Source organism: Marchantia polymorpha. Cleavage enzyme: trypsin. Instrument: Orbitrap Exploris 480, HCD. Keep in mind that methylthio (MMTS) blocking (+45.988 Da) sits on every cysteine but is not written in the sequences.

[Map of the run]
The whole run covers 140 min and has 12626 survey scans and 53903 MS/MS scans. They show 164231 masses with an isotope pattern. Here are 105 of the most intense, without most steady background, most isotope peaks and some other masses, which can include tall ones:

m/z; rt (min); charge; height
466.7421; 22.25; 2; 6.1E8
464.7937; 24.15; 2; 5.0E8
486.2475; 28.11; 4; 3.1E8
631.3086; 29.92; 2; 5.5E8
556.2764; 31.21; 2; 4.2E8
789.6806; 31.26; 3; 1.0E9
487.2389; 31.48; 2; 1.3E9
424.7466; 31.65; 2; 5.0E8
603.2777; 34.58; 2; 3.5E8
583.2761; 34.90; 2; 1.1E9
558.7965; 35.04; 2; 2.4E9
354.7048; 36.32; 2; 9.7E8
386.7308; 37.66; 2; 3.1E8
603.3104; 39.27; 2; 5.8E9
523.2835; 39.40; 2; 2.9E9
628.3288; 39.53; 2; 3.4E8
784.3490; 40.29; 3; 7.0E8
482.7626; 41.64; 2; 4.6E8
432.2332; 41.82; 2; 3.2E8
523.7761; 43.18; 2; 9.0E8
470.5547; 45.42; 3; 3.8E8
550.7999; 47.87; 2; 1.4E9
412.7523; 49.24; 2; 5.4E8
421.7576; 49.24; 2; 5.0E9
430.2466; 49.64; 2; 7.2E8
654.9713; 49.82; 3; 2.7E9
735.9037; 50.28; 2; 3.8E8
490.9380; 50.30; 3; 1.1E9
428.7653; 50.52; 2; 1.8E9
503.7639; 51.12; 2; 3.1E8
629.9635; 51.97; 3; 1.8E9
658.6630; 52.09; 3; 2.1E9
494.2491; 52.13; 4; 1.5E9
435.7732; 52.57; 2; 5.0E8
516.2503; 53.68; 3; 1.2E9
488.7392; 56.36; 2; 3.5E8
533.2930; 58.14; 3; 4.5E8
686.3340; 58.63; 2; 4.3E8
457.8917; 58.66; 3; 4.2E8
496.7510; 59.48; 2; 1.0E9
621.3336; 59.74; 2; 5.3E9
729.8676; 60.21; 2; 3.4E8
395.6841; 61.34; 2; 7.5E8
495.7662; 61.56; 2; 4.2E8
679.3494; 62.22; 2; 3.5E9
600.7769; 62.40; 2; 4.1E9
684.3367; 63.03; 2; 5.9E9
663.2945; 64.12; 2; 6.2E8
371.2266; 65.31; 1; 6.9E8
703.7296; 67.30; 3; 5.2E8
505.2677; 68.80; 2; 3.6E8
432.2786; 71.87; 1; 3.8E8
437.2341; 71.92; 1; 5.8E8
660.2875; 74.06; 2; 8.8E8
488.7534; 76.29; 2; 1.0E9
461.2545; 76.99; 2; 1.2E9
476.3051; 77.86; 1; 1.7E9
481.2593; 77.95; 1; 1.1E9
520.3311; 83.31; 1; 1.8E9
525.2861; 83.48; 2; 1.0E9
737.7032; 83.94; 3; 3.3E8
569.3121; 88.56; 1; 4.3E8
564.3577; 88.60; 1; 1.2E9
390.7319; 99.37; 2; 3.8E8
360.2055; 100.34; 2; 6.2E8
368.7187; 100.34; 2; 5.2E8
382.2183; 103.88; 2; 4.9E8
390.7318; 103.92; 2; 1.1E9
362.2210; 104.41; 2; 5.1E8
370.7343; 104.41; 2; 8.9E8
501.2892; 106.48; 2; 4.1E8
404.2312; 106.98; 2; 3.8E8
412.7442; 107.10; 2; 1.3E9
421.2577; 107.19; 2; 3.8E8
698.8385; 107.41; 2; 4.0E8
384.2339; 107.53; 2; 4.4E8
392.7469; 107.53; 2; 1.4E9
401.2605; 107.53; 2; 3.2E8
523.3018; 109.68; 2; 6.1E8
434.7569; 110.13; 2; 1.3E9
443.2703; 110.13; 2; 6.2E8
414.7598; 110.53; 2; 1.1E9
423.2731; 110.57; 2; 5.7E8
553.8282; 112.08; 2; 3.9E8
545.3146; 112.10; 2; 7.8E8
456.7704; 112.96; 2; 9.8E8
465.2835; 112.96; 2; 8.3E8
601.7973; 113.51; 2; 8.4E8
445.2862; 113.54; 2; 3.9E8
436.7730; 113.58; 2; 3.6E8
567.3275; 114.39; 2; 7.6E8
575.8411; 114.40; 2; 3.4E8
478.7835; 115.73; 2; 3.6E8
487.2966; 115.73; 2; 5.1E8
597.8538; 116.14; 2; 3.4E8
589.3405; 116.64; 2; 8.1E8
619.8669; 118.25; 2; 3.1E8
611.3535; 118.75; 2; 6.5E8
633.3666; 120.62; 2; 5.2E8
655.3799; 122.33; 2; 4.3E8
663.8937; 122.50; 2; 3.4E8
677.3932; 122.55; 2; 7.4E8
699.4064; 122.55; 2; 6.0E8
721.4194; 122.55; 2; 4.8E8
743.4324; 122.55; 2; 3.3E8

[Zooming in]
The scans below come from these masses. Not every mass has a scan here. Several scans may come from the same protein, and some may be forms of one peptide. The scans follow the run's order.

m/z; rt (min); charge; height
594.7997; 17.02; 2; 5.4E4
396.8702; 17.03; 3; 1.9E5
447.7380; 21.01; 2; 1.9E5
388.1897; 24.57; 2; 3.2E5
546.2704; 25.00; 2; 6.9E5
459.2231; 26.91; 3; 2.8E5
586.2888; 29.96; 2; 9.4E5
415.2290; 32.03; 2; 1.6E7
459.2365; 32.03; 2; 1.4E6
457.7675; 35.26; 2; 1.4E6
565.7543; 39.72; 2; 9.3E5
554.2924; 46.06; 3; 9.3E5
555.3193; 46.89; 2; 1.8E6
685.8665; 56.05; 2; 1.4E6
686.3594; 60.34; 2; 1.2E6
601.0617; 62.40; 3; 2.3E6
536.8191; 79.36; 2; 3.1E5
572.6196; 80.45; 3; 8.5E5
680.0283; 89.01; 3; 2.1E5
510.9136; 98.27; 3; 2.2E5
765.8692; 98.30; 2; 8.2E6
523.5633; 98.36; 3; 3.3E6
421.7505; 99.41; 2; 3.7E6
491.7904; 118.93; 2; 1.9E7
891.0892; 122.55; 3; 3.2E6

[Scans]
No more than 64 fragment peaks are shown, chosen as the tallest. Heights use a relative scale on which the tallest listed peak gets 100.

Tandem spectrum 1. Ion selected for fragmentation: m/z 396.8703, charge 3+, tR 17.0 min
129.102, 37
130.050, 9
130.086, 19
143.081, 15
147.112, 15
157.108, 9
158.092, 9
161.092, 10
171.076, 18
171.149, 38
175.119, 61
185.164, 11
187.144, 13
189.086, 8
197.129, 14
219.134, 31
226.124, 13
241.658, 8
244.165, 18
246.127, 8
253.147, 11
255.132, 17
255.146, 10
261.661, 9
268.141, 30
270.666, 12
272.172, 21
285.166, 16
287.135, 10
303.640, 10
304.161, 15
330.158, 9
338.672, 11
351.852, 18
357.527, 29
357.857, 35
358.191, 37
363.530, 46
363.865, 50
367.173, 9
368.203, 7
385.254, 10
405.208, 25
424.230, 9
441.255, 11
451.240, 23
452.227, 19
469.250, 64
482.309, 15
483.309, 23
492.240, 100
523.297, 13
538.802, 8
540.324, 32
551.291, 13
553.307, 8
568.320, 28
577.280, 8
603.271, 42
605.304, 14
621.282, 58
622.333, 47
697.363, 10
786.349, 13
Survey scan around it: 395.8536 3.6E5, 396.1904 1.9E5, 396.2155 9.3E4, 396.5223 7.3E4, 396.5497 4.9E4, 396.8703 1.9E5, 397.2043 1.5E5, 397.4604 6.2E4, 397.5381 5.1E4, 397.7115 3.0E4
Ion assignments: y(1) = 175.12, y(2) = 304.16, y(3) = 405.21, y(4) = 492.24, y(5) = 621.28, b(2) = 285.17, b(4) = 469.25, b(5) = 568.32, b(6) = 697.36, y(1)-H2O = 157.11, y(1)-NH3 = 158.09, y(2)-NH3 = 287.14, y(5)-H2O = 603.27, b(2)-NH3 = 268.14, b(4)-H2O = 451.24, b(4)-NH3 = 452.23, b(4)-H2O++ = 226.12, b(5)-NH3 = 551.29, a(4) = 441.26, a(5) = 540.32
Proposed peptides:
* QRPSVESTER	very high
Protein: Spatacsin C-terminal domain-containing protein (Mp_4g01220, A0AAF6B538)

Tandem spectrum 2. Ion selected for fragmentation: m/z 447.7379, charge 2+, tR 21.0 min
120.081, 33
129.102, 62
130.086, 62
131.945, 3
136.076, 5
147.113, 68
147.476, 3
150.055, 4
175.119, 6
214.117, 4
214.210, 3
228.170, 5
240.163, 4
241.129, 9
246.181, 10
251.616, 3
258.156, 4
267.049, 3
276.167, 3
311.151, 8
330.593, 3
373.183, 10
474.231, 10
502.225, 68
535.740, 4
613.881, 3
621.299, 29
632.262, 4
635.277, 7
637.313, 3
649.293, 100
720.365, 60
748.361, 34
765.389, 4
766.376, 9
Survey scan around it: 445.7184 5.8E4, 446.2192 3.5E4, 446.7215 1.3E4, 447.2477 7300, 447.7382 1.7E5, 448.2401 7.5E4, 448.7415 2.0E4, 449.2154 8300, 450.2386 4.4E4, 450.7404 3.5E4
Ion assignments: y(1) = 147.11, y(2) = 246.18, y(5) = 637.31, b(2) = 258.16, b(3) = 373.18, b(4) = 502.23, b(4)++ = 251.62, b(5) = 649.29, b(6) = 748.36, y(1)-H2O = 129.10, y(1)-NH3 = 130.09, y(2)-H2O = 228.17, b(2)-NH3 = 241.13, b(5)-NH3 = 632.26, a(4) = 474.23, a(5) = 621.30, a(6) = 720.37, imm F = 120.08
Proposed peptides:
* TRDEFVK	very high
Protein: Spatacsin C-terminal domain-containing protein (Mp_4g01220, A0AAF6B538)

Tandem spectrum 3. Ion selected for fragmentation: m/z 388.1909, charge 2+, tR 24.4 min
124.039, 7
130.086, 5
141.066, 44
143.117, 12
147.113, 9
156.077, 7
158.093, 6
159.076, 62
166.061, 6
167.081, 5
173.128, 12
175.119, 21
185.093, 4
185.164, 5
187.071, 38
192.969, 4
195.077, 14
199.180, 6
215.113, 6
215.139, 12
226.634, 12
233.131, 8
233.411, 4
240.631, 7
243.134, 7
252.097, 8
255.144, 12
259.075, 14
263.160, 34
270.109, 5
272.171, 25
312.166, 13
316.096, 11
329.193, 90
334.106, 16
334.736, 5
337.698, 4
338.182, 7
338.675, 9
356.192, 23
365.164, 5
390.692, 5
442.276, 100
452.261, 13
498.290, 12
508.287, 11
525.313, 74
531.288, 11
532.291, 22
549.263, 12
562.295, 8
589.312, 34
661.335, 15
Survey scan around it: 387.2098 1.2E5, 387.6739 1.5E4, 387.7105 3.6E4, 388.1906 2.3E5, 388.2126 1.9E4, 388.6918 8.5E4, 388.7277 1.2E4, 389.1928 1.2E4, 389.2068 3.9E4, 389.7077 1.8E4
Ion assignments: y(1) = 175.12, y(2) = 272.17, y(3) = 329.19, y(4) = 442.28, y(5) = 589.31, b(2) = 187.07, b(3) = 334.11, y(1)-NH3 = 158.09, y(2)-NH3 = 255.14, y(3)-NH3 = 312.17, y(5)-CH4SO = 525.31, b(3)-CH4SO = 270.11, b(3)-H2O = 316.10, a(2) = 159.08, p-CH4SO++ = 356.19
Proposed peptides:
* GEM[Oxidation]LGPR	very high
Protein: SPRY domain-containing protein (AXG93_1112s1270, A0A176WAG5)

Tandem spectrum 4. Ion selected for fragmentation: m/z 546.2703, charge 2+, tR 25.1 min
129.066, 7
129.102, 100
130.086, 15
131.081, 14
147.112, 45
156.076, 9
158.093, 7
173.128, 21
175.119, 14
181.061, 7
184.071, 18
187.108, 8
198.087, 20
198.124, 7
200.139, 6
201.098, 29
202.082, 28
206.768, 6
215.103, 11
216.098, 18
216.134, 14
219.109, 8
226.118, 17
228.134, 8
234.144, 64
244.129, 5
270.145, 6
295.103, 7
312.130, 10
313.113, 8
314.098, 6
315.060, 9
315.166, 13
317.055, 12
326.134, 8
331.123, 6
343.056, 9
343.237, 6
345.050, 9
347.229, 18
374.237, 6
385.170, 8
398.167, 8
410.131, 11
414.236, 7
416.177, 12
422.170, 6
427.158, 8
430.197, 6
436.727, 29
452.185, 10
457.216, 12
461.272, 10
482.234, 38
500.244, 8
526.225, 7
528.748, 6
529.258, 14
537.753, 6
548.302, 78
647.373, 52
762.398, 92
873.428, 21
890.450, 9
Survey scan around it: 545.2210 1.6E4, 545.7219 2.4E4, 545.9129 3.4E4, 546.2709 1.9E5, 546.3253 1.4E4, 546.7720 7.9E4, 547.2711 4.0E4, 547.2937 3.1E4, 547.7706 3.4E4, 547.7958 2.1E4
Ion assignments: y(1) = 147.11, y(2) = 234.14, y(3) = 347.23, y(4) = 461.27, y(5) = 548.30, y(6) = 647.37, y(7) = 762.40, y(8) = 890.45, b(3) = 202.08, y(1)-H2O = 129.10, y(1)-NH3 = 130.09, y(2)-H2O = 216.13, y(8)-NH3 = 873.43, y(8)-H2O++ = 436.73, b(3)-H2O = 184.07, b(4)-H2O = 312.13, b(4)-NH3 = 313.11, b(5)-H2O = 427.16, b(6)-H2O = 526.23, p-NH3++ = 537.75, internal VS = 187.11, internal SQ-H2O = 198.09, internal NI-CO = 200.14, internal DV = 215.10, internal SQ = 216.10, internal NI = 228.13, internal SNI = 315.17, internal SQD = 331.12, internal VSNI = 414.24, internal DVSN = 416.18
Proposed peptides:
* GGSQDVSNISK	very high
Protein: ERD4-related membrane protein (Mp_7g04480, A0AAF6BW37)

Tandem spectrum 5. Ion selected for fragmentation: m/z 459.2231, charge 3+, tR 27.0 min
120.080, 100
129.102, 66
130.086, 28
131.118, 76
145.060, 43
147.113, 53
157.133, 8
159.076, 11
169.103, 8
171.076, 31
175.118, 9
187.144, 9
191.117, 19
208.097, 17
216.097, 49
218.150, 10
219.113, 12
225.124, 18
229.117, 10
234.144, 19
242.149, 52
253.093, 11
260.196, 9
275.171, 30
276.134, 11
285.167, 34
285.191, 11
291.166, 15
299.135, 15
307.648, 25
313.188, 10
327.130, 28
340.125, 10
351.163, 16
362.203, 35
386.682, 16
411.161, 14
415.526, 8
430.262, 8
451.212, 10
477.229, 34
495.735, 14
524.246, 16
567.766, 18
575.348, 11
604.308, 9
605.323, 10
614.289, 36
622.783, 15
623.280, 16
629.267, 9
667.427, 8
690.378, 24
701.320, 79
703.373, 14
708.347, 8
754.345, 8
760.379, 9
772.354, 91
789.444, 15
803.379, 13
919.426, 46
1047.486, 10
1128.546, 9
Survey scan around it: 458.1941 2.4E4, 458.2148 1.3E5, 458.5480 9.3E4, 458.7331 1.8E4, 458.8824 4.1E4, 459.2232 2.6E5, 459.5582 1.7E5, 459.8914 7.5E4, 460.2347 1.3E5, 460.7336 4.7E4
Ion assignments: y(1) = 147.11, y(2) = 234.14, y(3) = 291.17, y(4) = 362.20, y(5) = 477.23, y(6) = 614.29, y(6)++ = 307.65, y(7) = 701.32, y(7)++ = 351.16, y(8) = 772.35, y(8)++ = 386.68, y(9) = 919.43, y(10)++ = 495.74, y(11) = 1047.49, y(11)++ = 524.25, y(12)++ = 567.77, b(2) = 242.15, b(6) = 604.31, y(1)-H2O = 129.10, y(1)-NH3 = 130.09, y(6)-NH3++ = 299.14, y(8)-H2O = 754.35, y(9)-H2O++ = 451.21, y(13)-H2O++ = 622.78, y(13)-NH3++ = 623.28, b(2)-NH3 = 225.12, internal SG = 145.06, internal AS = 159.08, internal AF-CO = 191.12, internal QS = 216.10, internal AF = 219.11, internal HD = 253.09, internal GAF = 276.13, internal SHD = 340.13, internal ASHD = 411.16, imm F = 120.08
Proposed peptides:
* IQSGAFASHDAGSK	very high
Protein: Spatacsin C-terminal domain-containing protein (Mp_4g01220, A0AAF6B538)

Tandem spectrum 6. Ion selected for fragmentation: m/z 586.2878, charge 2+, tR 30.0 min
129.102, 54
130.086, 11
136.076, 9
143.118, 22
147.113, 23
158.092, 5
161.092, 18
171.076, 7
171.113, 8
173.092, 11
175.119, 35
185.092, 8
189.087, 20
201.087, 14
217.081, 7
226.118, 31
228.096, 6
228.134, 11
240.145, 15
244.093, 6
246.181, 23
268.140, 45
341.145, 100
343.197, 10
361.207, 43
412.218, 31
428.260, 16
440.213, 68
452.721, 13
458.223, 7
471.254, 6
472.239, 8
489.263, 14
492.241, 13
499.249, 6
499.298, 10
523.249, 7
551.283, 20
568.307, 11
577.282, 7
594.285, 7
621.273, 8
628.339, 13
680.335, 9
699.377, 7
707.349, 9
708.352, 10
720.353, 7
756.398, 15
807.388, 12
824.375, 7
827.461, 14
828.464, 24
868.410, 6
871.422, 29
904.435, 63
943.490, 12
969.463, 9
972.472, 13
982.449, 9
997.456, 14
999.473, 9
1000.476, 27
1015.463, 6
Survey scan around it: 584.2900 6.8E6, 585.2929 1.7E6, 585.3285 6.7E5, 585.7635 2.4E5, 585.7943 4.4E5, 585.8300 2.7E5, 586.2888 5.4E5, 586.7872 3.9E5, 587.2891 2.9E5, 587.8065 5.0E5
Relative to scan 1, the neutral mass is about 17.03 Da lighter. The peaks in common include scan 1's y(1) and y(4). Moved by the same mass: scan 1's b(2) to 268.14, b(6) to 680.34.
Ion assignments: y(1) = 175.12, y(4) = 492.24, y(6) = 720.35, y(7) = 807.39, y(8) = 904.44, y(8)++ = 452.72, b(2) = 268.14, b(6) = 680.34, b(8) = 868.41, b(9) = 997.46, y(1)-NH3 = 158.09, a(2) = 240.15, a(9) = 969.46, p-H2O++ = 577.28
Proposed peptides:
* [Gln->pyro-Glu]-QRPSVESTER	very high
Protein: Spatacsin C-terminal domain-containing protein (Mp_4g01220, A0AAF6B538)

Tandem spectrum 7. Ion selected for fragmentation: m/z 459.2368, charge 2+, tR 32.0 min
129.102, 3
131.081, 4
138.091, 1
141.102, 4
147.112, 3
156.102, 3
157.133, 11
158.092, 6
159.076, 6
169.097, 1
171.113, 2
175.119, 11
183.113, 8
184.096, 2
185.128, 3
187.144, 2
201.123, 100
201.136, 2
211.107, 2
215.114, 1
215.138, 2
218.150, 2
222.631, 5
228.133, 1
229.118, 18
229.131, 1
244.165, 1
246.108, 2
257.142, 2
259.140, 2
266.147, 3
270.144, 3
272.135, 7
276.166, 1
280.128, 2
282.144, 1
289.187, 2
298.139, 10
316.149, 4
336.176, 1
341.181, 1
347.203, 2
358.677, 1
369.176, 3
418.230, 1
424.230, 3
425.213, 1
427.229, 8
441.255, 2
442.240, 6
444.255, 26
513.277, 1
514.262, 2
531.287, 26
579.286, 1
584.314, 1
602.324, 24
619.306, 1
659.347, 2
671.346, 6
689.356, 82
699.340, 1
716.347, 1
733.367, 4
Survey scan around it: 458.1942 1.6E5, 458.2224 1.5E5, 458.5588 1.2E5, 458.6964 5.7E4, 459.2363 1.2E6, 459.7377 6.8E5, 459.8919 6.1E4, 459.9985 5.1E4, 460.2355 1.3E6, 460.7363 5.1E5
Ion assignments: y(1) = 175.12, y(2) = 276.17, y(3) = 347.20, y(4) = 444.26, y(4)++ = 222.63, y(5) = 531.29, y(5)++ = 266.15, y(6) = 602.32, y(7) = 689.36, b(2) = 229.12, b(3) = 316.15, y(1)-NH3 = 158.09, y(2)-NH3 = 259.14, y(4)-NH3 = 427.23, y(5)-H2O = 513.28, y(5)-NH3 = 514.26, y(5)-H2O++ = 257.14, y(6)-H2O = 584.31, y(7)-H2O = 671.35, y(7)-H2O++ = 336.18, b(2)-H2O = 211.11, b(3)-H2O = 298.14, b(4)-H2O = 369.18, a(2) = 201.12, internal SA-CO = 131.08, internal PA-CO = 141.10, internal SA = 159.08, internal PA = 169.10, internal SAS = 246.11, internal PAT = 270.14
Proposed peptides:
* DLSASPATR	very high
Protein: RRM Nup35-type domain-containing protein (AXG93_4703s1020, A0A176VRB3)

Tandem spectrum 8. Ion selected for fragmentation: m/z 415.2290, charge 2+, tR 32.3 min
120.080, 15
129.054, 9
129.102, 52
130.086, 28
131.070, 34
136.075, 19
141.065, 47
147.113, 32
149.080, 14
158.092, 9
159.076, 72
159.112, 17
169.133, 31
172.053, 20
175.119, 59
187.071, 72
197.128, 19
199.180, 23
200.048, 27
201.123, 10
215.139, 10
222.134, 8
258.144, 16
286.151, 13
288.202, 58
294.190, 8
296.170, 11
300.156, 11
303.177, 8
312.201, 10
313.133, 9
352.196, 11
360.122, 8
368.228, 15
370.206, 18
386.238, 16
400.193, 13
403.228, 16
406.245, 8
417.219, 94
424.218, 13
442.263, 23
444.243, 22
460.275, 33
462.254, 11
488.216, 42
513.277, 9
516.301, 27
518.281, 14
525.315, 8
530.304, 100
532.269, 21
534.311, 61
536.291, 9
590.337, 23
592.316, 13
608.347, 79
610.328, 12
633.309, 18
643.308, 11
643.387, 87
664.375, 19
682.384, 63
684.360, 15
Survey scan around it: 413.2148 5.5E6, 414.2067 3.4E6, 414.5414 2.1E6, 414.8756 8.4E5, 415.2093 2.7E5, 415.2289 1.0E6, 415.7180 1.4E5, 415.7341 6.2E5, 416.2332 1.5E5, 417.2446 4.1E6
Ion assignments: y(1) = 175.12, y(2) = 303.18, y(3) = 417.22, y(4) = 530.30, y(5) = 643.39, b(2) = 187.07, b(3) = 300.16, y(1)-NH3 = 158.09, y(2)-NH3 = 286.15, y(3)-NH3 = 400.19, y(4)-NH3 = 513.28, a(2) = 159.08
Proposed peptides:
* GELINQR	low
* GELLNQR	low
Protein: SPRY domain-containing protein (AXG93_1112s1270, A0A176WAG5)

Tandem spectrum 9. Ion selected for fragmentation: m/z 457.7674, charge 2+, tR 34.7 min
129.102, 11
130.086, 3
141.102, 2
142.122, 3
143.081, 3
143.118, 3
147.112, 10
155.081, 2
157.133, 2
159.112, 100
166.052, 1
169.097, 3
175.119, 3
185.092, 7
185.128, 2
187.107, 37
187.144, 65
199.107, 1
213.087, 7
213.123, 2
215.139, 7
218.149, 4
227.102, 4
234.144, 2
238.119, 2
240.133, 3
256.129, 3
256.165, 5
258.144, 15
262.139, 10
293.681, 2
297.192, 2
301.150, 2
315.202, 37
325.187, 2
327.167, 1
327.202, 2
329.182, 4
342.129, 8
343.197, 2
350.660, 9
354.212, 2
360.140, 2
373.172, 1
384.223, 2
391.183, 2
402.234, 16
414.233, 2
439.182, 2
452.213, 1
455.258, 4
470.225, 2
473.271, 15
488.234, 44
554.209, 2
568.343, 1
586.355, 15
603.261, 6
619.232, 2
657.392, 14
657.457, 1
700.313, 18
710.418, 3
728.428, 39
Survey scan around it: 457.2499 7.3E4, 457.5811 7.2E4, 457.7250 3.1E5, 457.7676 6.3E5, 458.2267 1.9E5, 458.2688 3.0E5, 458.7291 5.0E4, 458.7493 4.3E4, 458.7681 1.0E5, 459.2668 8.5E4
Ion assignments: y(1) = 147.11, y(2) = 218.15, y(3) = 315.20, y(4) = 402.23, y(5) = 473.27, y(6) = 586.36, y(6)++ = 293.68, y(7) = 657.39, y(8) = 728.43, b(2) = 187.11, b(3) = 258.14, b(4) = 329.18, y(1)-H2O = 129.10, y(1)-NH3 = 130.09, y(3)-H2O = 297.19, y(4)-H2O = 384.22, y(5)-H2O = 455.26, y(6)-H2O = 568.34, y(8)-H2O = 710.42, b(2)-H2O = 169.10, b(3)-H2O = 240.13, a(2) = 159.11, internal AA = 143.08, internal AI-CO = 157.13, internal SP = 185.09, internal AI = 185.13, internal ASP-H2O = 238.12, internal ASP = 256.13, internal AAI = 256.17, internal ASPA = 327.17, internal AAIA = 327.20, internal AIAS = 343.20
Proposed peptides:
* SVAAIASPAK	very high
Protein: RRM Nup35-type domain-containing protein (AXG93_4703s1020, A0A176VRB3)

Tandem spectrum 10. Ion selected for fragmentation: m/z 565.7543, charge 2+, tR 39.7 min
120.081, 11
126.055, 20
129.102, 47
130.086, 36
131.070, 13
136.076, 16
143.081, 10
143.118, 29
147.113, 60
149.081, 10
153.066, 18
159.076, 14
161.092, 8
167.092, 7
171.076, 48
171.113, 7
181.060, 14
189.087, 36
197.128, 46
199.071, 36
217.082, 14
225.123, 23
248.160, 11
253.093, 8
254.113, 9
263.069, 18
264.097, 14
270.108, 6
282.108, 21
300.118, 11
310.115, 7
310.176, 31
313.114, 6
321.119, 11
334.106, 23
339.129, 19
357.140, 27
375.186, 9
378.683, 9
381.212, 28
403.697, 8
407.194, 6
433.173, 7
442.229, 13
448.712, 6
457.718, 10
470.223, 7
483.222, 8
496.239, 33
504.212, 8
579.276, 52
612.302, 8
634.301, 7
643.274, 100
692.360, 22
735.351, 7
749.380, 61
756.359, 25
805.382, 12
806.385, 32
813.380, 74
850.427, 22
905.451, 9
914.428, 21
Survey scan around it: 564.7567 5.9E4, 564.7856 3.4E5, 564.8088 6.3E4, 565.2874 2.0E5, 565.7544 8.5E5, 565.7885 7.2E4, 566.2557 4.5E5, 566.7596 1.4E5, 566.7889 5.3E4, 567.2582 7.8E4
Ion assignments: y(1) = 147.11, y(2) = 310.18, y(3) = 381.21, y(4) = 496.24, y(5) = 643.27, y(6) = 756.36, y(6)++ = 378.68, y(7) = 813.38, y(7)++ = 407.19, y(8) = 914.43, y(8)++ = 457.72, b(2) = 217.08, y(1)-H2O = 129.10, y(1)-NH3 = 130.09, y(5)-CH4SO = 579.28, y(6)-CH4SO = 692.36, y(7)-CH4SO = 749.38, y(8)-CH4SO = 850.43, y(8)-H2O++ = 448.71, b(2)-H2O = 199.07, b(3)-H2O = 300.12, b(4)-H2O = 357.14, b(5)-H2O = 470.22, a(2) = 189.09, internal GI-CO = 143.12, internal TG = 159.08, internal GI = 171.11, internal M[Oxidation]D = 263.07, internal M[Oxidation]DA = 334.11, internal GIM[Oxidation]D = 433.17, imm Y = 136.08
Proposed peptides:
* ESTGIM[Oxidation]DAYK	very high
Protein: DUF3700 domain-containing protein (AXG93_1593s1030, A0A176WNU6)

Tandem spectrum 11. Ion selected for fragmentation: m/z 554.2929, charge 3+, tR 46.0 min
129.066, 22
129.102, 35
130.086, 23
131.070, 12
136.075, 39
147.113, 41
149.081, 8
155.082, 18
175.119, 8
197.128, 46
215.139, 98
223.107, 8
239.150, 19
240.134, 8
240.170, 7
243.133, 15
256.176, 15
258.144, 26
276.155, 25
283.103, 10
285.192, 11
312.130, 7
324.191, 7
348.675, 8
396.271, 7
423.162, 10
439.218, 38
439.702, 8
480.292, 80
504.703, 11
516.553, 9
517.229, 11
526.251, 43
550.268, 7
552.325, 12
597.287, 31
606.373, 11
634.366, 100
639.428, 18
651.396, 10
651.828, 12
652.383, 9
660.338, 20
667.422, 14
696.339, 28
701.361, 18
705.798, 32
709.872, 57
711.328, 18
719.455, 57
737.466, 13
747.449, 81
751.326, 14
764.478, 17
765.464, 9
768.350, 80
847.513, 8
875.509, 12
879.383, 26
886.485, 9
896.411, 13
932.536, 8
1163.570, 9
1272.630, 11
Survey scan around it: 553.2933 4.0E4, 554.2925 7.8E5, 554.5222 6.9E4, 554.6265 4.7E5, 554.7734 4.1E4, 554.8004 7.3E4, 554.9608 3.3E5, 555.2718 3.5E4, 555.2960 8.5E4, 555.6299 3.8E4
Ion assignments: y(1) = 147.11, y(2) = 276.16, y(3) = 439.22, y(4) = 526.25, y(5) = 597.29, y(6) = 711.33, y(7) = 768.35, y(8) = 896.41, y(11) = 1163.57, y(12)++ = 660.34, y(13)++ = 709.87, b(2) = 243.13, b(6) = 652.38, b(7) = 765.46, y(1)-H2O = 129.10, y(1)-NH3 = 130.09, y(2)-H2O = 258.14, y(7)-NH3 = 751.33, y(8)-NH3 = 879.38, y(8)-H2O++ = 439.70, y(12)-NH3++ = 651.83, y(13)-NH3++ = 701.36, b(3)-H2O = 324.19, b(4)-H2O = 480.29, b(6)-H2O = 634.37, b(7)-H2O = 747.45, b(8)-H2O = 875.51, b(9)-H2O = 932.54, a(2) = 215.14, a(7) = 737.47, internal PG = 155.08, internal VR = 256.18, imm Y = 136.08
Proposed peptides:
* EIVRPGLQGNASYEK	very high
Protein: RRM Nup35-type domain-containing protein (AXG93_4703s1020, A0A176VRB3)

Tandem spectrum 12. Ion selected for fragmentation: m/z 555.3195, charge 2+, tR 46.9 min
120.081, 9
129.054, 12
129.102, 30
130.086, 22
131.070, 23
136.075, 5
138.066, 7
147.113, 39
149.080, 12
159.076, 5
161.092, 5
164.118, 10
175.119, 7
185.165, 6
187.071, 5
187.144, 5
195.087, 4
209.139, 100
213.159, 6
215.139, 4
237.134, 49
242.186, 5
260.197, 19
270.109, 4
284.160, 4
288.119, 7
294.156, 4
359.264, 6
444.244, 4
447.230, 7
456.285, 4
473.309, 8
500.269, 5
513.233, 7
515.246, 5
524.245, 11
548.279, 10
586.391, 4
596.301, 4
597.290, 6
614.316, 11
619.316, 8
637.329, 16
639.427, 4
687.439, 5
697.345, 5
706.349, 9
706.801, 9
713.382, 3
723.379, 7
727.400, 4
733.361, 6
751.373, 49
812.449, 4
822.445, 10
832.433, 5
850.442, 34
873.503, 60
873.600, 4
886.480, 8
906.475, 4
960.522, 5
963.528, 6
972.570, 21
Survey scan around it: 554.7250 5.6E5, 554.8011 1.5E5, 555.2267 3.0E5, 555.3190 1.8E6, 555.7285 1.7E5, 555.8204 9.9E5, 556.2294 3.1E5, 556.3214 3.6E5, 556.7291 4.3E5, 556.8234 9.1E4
Ion assignments: y(1) = 147.11, y(2) = 260.20, y(3) = 359.26, y(4) = 473.31, y(5) = 586.39, y(6) = 687.44, y(8) = 873.50, y(9) = 972.57, b(2) = 237.13, b(3) = 294.16, b(5) = 524.25, b(6) = 637.33, b(7) = 751.37, b(8) = 850.44, b(9) = 963.53, y(1)-H2O = 129.10, y(1)-NH3 = 130.09, y(2)-H2O = 242.19, y(4)-NH3 = 456.29, b(6)-H2O = 619.32, b(7)-H2O = 733.36, b(8)-H2O = 832.43, a(2) = 209.14, a(7) = 723.38, a(8) = 822.45, internal GE-CO = 159.08, internal VL-CO = 185.17, internal GE = 187.07, internal TL-CO = 187.14, internal VL = 213.16, internal TL = 215.14, internal GET-H2O = 270.11, internal GET = 288.12
Proposed peptides:
* HVGETLNVLK	very high
Protein: thioredoxin-dependent peroxiredoxin (AXG93_4368s2330, A0A176VZF9)

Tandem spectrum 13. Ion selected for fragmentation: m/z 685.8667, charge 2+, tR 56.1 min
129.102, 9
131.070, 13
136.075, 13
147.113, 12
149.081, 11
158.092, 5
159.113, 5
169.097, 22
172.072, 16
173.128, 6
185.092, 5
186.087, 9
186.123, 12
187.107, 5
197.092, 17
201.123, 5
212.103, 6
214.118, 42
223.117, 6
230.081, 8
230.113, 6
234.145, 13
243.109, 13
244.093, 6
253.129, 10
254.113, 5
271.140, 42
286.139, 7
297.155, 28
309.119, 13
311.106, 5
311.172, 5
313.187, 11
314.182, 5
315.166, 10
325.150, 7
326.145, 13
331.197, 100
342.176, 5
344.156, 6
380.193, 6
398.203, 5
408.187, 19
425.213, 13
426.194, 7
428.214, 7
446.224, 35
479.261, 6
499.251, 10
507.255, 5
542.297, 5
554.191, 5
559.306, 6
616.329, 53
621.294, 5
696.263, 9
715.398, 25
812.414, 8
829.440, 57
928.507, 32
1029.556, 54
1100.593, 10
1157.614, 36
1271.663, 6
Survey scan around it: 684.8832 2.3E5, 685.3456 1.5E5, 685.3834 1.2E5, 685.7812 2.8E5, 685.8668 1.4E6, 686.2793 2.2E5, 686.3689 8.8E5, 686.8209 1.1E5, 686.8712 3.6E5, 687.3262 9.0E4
Ion assignments: y(1) = 147.11, y(2) = 234.15, y(3) = 331.20, y(4) = 446.22, y(5) = 559.31, y(6) = 616.33, y(7) = 715.40, y(8) = 829.44, y(9) = 928.51, y(10) = 1029.56, y(11) = 1100.59, y(12) = 1157.61, y(13) = 1271.66, b(2) = 214.12, b(3) = 271.14, b(4) = 342.18, b(6) = 542.30, y(1)-H2O = 129.10, y(3)-H2O = 313.19, y(4)-H2O = 428.21, b(2)-NH3 = 197.09, b(3)-H2O = 253.13, b(3)-NH3 = 254.11, b(4)-NH3 = 325.15, b(5)-H2O = 425.21, b(5)-NH3 = 426.19, a(2) = 186.12, a(4) = 314.18, internal NG = 172.07, internal TV-CO = 173.13, internal PS = 185.09, internal TV = 201.12, internal GAT-H2O = 212.10, internal GAT = 230.11, internal NGA = 243.11, internal GID = 286.14, internal TVN-H2O = 297.16, internal TVN = 315.17, internal NGAT = 344.16
Proposed peptides:
* VNGATVNVGIDPSK	very high
Protein: KOW domain-containing protein (AXG93_3256s1440, A0A176VK13)

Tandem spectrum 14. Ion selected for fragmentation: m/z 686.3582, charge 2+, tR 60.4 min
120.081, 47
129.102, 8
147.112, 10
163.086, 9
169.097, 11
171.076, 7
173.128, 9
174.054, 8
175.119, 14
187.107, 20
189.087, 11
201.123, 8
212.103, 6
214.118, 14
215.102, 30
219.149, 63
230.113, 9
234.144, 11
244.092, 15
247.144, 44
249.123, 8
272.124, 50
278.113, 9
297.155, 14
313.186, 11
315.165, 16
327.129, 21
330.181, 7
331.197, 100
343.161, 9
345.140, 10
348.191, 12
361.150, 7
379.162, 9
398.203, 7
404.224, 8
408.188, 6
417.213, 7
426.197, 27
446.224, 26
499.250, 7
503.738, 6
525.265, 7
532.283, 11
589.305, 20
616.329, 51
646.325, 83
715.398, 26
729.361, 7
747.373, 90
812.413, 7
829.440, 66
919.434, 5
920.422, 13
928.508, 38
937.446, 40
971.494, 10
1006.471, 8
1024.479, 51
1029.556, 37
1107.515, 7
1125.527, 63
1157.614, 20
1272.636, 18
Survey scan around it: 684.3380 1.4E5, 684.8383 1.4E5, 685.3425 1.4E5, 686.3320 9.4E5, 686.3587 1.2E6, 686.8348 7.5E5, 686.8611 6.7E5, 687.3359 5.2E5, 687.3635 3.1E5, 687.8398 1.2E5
Compared with scan 13, the neutral mass is about 0.98 Da heavier. Recurring here: that scan's y(3), y(4), y(6), y(7), y(8), y(9), y(10) and y(12). Moved by the same mass: scan 13's b(2) to 215.10, b(3) to 272.12, b(4) to 343.16, y(13) to 1272.64.
Ion assignments: y(1) = 147.11, y(2) = 234.14, y(3) = 331.20, y(4) = 446.22, y(6) = 616.33, y(7) = 715.40, y(8) = 829.44, y(9) = 928.51, y(10) = 1029.56, y(12) = 1157.61, y(13) = 1272.64, b(2) = 215.10, b(3) = 272.12, b(4) = 343.16, y(1)-H2O = 129.10, y(3)-H2O = 313.19, y(8)-NH3 = 812.41, b(5)-H2O = 426.20, b(6)-H2O = 525.27, a(2) = 187.11, a(4) = 315.17, internal TV-CO = 173.13, internal TV = 201.12, internal GAT-H2O = 212.10, internal VN = 214.12, internal GAT = 230.11, internal N[Deamidated]GA = 244.09, internal N[Deamidated]GAT = 345.14
Proposed peptides:
* VN[Deamidated]GATVNVGIDPSK	very high
Protein: KOW domain-containing protein (AXG93_3256s1440, A0A176VK13)

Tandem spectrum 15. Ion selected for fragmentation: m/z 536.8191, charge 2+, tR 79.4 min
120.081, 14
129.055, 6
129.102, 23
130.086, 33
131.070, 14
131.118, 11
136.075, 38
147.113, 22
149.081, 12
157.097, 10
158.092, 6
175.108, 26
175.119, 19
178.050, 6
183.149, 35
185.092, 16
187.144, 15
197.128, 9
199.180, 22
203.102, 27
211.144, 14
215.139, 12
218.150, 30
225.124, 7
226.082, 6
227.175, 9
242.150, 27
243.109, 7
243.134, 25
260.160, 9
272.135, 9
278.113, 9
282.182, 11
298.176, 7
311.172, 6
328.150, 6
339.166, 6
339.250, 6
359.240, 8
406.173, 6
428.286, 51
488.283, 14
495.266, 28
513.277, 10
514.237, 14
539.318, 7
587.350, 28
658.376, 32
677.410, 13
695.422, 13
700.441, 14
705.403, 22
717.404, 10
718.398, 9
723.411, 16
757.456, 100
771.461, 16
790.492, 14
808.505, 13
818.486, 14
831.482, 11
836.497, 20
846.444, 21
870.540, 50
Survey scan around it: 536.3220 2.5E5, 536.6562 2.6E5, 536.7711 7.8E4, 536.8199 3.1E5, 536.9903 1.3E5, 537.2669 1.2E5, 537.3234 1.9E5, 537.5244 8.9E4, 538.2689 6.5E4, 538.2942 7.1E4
Ion assignments: y(1) = 175.12, y(3) = 359.24, y(4) = 488.28, y(5) = 587.35, y(6) = 700.44, y(7) = 757.46, y(8) = 870.54, b(2) = 203.10, y(1)-NH3 = 158.09, b(2)-H2O = 185.09, b(3)-H2O = 298.18, a(2) = 175.11
Proposed peptides:
* TTIGLVELAR	very high
Protein: Spatacsin C-terminal domain-containing protein (Mp_4g01220, A0AAF6B538)
Probably co-isolated: ENLRPILLTEPIAK/3 at m/z 536.32, with y(1) = 147.11, y(2) = 218.15, y(4) = 428.29, b(4) = 513.28, y(6) = 658.38, b(6) = 723.41, y(7) = 771.46, b(7) = 836.50

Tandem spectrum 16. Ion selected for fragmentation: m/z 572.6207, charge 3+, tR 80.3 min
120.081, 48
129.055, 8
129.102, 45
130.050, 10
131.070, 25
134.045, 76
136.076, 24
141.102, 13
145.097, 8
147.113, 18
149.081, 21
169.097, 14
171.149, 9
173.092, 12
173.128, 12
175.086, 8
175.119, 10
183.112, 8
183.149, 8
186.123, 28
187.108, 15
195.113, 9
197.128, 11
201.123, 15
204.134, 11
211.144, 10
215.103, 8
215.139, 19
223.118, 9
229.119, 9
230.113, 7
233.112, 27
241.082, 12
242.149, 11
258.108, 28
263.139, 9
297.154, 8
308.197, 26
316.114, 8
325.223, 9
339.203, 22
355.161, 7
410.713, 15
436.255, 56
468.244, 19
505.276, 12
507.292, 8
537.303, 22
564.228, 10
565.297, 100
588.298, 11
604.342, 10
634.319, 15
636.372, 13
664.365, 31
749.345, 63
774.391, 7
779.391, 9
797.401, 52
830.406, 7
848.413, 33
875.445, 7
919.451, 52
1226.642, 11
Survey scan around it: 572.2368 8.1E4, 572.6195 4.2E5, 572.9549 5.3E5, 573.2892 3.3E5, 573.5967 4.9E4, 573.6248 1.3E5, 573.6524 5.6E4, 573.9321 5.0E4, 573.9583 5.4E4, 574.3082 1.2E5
Ion assignments: y(1) = 134.05, y(2) = 233.11, y(7) = 797.40, b(2) = 186.12, b(5) = 505.28, b(6) = 634.32, b(7) = 749.35, b(8) = 848.41, b(9) = 919.45, b(12) = 1226.64, y(2)-H2O = 215.10, y(7)-H2O = 779.39, b(2)-NH3 = 169.10, b(8)-H2O = 830.41, internal PPL = 308.20, internal AED = 316.11, internal PLQ = 339.20, internal PPLQ = 436.26, internal PLQE = 468.24, internal PPLQE = 565.30, internal PPLQEV = 664.37, imm F = 120.08
Proposed peptides:
* GKFTAEDVAPPLQEVD	very high
Protein: KOW domain-containing protein (AXG93_3256s1440, A0A176VK13)

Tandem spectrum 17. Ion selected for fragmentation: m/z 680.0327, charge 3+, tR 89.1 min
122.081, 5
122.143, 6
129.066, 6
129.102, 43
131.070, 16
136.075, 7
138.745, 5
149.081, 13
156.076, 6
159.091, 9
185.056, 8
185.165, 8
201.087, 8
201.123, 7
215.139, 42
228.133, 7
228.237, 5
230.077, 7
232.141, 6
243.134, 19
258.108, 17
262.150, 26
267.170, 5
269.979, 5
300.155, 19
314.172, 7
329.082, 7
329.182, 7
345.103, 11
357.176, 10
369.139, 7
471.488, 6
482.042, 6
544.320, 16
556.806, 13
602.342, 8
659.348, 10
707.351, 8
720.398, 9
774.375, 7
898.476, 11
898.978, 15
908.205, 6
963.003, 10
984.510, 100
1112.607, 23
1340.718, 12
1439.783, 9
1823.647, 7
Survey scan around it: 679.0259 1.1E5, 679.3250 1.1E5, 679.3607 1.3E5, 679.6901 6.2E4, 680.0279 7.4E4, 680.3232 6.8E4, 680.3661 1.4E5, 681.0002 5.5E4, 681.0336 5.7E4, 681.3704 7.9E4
Ion assignments: y(5) = 544.32, y(6) = 659.35, y(7) = 774.38, y(9) = 984.51, y(10) = 1112.61, y(10)++ = 556.81, y(12) = 1340.72, y(13) = 1439.78, y(13)++ = 720.40, y(17)++ = 898.48, y(18)++ = 963.00, b(2) = 243.13, b(3) = 300.16, a(2) = 215.14, internal GA = 129.07, internal AE = 201.09, internal EGA = 258.11, internal VVD = 314.17, internal GAEV = 357.18, y(17)++ iso1 = 898.98
Proposed peptides:
* LEGAEVVDIKPLDDLGAQR	very high
Protein: ERD4-related membrane protein (Mp_7g04480, A0AAF6BW37)

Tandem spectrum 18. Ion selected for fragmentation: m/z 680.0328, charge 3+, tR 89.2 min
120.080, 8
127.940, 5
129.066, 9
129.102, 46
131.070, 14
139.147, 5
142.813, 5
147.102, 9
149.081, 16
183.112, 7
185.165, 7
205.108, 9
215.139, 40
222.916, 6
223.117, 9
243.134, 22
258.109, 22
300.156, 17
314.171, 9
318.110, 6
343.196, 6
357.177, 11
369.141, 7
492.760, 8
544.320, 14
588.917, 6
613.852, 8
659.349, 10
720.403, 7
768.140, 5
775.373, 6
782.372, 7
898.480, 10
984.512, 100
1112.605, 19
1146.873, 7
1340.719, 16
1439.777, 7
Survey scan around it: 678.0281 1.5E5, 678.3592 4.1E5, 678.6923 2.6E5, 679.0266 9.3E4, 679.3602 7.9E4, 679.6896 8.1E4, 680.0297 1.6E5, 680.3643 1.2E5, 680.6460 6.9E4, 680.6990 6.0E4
The same precursor as scan 17 and at about the same time. Shared peaks include that scan's y(5), y(6), y(9), y(10), y(12), y(13), y(13)++ and y(17)++.
Ion assignments: y(5) = 544.32, y(6) = 659.35, y(9) = 984.51, y(9)++ = 492.76, y(10) = 1112.61, y(12) = 1340.72, y(13) = 1439.78, y(13)++ = 720.40, y(17)++ = 898.48, b(2) = 243.13, b(3) = 300.16, a(2) = 215.14, internal GA = 129.07, internal EGA = 258.11, internal VVD = 314.17, internal GAEV = 357.18
Proposed peptides:
* LEGAEVVDIKPLDDLGAQR	high
Protein: ERD4-related membrane protein (Mp_7g04480, A0AAF6BW37)

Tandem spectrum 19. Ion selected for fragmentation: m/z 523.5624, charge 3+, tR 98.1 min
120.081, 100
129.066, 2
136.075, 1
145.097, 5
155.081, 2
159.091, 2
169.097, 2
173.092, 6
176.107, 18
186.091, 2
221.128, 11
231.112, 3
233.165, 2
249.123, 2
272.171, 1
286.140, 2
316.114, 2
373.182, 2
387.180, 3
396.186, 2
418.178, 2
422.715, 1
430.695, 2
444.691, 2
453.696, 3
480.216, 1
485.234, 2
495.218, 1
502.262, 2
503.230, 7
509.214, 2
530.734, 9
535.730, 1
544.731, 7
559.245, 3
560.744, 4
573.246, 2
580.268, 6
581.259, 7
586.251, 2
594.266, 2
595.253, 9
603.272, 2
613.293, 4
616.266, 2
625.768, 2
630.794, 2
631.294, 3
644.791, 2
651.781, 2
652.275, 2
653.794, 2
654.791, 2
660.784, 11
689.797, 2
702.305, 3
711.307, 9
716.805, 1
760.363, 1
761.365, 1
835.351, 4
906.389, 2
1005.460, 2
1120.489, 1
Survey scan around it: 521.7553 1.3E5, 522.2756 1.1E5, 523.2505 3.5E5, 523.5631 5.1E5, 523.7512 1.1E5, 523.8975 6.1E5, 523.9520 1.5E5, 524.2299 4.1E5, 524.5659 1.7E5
Ion assignments: y(7) = 835.35, y(8) = 906.39, y(9) = 1005.46, y(10) = 1120.49, b(2) = 249.12, b(2)-H2O = 231.11, a(2) = 221.13, internal TA-CO = 145.10, internal TA-H2O = 155.08, internal AP = 169.10, internal TA = 173.09, internal DVA = 286.14, internal AED = 316.11, imm F = 120.08
Proposed peptides:
* FTAEDVAPPLQEVD, carrying a calcium ion in place of two protons (+37.947 Da) at an undetermined site	low
Protein: KOW domain-containing protein (AXG93_3256s1440, A0A176VK13), if the peptide is right

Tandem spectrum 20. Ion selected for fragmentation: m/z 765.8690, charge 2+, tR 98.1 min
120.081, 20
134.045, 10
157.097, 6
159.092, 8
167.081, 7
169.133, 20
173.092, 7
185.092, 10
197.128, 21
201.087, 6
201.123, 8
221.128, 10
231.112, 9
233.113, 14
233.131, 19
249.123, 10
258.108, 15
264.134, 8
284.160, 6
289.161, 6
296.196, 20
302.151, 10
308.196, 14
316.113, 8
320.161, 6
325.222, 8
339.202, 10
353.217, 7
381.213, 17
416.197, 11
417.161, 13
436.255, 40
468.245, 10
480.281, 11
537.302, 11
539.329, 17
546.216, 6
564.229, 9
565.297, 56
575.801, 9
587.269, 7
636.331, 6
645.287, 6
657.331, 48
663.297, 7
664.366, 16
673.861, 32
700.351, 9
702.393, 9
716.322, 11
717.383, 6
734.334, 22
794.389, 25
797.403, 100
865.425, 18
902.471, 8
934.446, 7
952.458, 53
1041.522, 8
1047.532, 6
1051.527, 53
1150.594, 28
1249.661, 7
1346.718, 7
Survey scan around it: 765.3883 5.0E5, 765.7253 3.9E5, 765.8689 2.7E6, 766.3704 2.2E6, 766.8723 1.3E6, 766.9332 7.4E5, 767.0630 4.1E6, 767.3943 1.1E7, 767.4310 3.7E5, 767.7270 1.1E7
Compared with scan 16, the neutral mass is about 185.12 Da lighter. Shared peaks include that scan's y(1), y(2) and y(7). Moved by the same mass: that scan's b(5) to 320.16 (b(3) here), b(7) to 564.23 (b(5) here), b(8) to 663.30 (b(6) here), b(9) to 734.33 (b(7) here), b(12) to 1041.52 (b(10) here).
Ion assignments: y(1) = 134.05, y(2) = 233.11, y(6) = 700.35, y(7) = 797.40, b(2) = 249.12, b(3) = 320.16, b(5) = 564.23, b(6) = 663.30, b(7) = 734.33, b(10) = 1041.52, b(2)-H2O = 231.11, b(3)-H2O = 302.15, b(5)-H2O = 546.22, b(6)-H2O = 645.29, b(7)-H2O = 716.32, a(2) = 221.13, internal PPL = 308.20, internal AED = 316.11, internal PLQ = 339.20, internal TAED = 417.16, internal PPLQ = 436.26, internal PLQE = 468.25, internal PPLQE = 565.30, internal PPLQEV = 664.37, imm F = 120.08
Proposed peptides:
* FTAEDVAPPLQEVD	very high
Protein: KOW domain-containing protein (AXG93_3256s1440, A0A176VK13)

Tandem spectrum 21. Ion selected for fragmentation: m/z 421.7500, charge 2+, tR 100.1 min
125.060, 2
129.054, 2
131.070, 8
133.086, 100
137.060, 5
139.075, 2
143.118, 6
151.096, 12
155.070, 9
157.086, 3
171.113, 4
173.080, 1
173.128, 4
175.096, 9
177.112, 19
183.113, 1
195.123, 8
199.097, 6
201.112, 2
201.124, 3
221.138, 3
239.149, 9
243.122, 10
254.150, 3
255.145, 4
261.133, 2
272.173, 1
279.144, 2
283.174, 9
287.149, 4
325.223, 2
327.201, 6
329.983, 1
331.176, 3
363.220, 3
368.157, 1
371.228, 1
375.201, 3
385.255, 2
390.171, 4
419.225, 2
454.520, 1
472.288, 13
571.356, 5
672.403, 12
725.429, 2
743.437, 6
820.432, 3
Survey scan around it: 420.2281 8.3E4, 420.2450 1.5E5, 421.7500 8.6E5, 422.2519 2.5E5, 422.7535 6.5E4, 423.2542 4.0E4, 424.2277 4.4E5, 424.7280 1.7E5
Ion assignments: none made
Proposed peptides: no peptide assigned

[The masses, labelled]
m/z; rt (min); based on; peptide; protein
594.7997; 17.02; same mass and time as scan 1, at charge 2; QRPSVESTER; Spatacsin C-terminal domain-containing protein (A0AAF6B538)
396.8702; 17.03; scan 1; QRPSVESTER; Spatacsin C-terminal domain-containing protein (A0AAF6B538)
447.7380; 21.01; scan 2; TRDEFVK; Spatacsin C-terminal domain-containing protein (A0AAF6B538)
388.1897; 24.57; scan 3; GEM[Oxidation]LGPR; SPRY domain-containing protein (A0A176WAG5)
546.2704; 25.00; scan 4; GGSQDVSNISK; ERD4-related membrane protein (A0AAF6BW37)
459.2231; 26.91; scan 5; IQSGAFASHDAGSK; Spatacsin C-terminal domain-containing protein (A0AAF6B538)
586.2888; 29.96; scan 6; [Gln->pyro-Glu]-QRPSVESTER; Spatacsin C-terminal domain-containing protein (A0AAF6B538)
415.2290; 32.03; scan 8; GELINQR (I or L uncertain); SPRY domain-containing protein (A0A176WAG5)
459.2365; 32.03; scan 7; DLSASPATR; RRM Nup35-type domain-containing protein (A0A176VRB3)
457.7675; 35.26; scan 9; SVAAIASPAK; RRM Nup35-type domain-containing protein (A0A176VRB3)
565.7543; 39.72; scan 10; ESTGIM[Oxidation]DAYK; DUF3700 domain-containing protein (A0A176WNU6)
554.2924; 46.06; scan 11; EIVRPGLQGNASYEK; RRM Nup35-type domain-containing protein (A0A176VRB3)
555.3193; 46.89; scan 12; HVGETLNVLK; thioredoxin-dependent peroxiredoxin (A0A176VZF9)
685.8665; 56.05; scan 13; VNGATVNVGIDPSK; KOW domain-containing protein (A0A176VK13)
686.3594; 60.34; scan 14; VN[Deamidated]GATVNVGIDPSK; KOW domain-containing protein (A0A176VK13)
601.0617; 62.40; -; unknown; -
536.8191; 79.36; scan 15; TTIGLVELAR; Spatacsin C-terminal domain-containing protein (A0AAF6B538)
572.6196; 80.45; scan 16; GKFTAEDVAPPLQEVD; KOW domain-containing protein (A0A176VK13)
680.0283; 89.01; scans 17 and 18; LEGAEVVDIKPLDDLGAQR; ERD4-related membrane protein (A0AAF6BW37)
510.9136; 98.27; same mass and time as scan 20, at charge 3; FTAEDVAPPLQEVD; KOW domain-containing protein (A0A176VK13)
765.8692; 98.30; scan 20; FTAEDVAPPLQEVD; KOW domain-containing protein (A0A176VK13)
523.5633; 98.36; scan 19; FTAEDVAPPLQEVD, carrying a calcium ion in place of two protons (+37.947 Da) at an undetermined site (only a guess); KOW domain-containing protein (A0A176VK13), if the peptide is right
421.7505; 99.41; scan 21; unknown; -
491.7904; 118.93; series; likely a PEG-type polymer or detergent, in a series 44.026 Da apart in neutral mass; -
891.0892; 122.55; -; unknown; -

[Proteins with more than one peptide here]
- Scans 1, 2, 5, 6 and 15: 4 peptides of Spatacsin C-terminal domain-containing protein (Mp_4g01220, A0AAF6B538). These scans cover residues 337-346, 420-426, 1102-1111 and 1974-1987 of its 3496 residues.
- Scans 3 and 8: 2 peptides of SPRY domain-containing protein (AXG93_1112s1270, A0A176WAG5). These scans cover residues 594-600 and 699-705 of its 903 residues.
- Scans 4, 17 and 18: 2 peptides of ERD4-related membrane protein (Mp_7g04480, A0AAF6BW37). These scans cover residues 785-795 and 806-824 of its 848 residues.
- Scans 7, 9 and 11: 3 peptides of RRM Nup35-type domain-containing protein (AXG93_4703s1020, A0A176VRB3). These scans cover residues 135-143, 298-312 and 443-452 of its 465 residues.
- Scans 13, 14, 16 and 20: 3 peptides of KOW domain-containing protein (AXG93_3256s1440, A0A176VK13). These scans cover residues 146-159 and 189-204 of its 204 residues. Scan 19 may belong here too.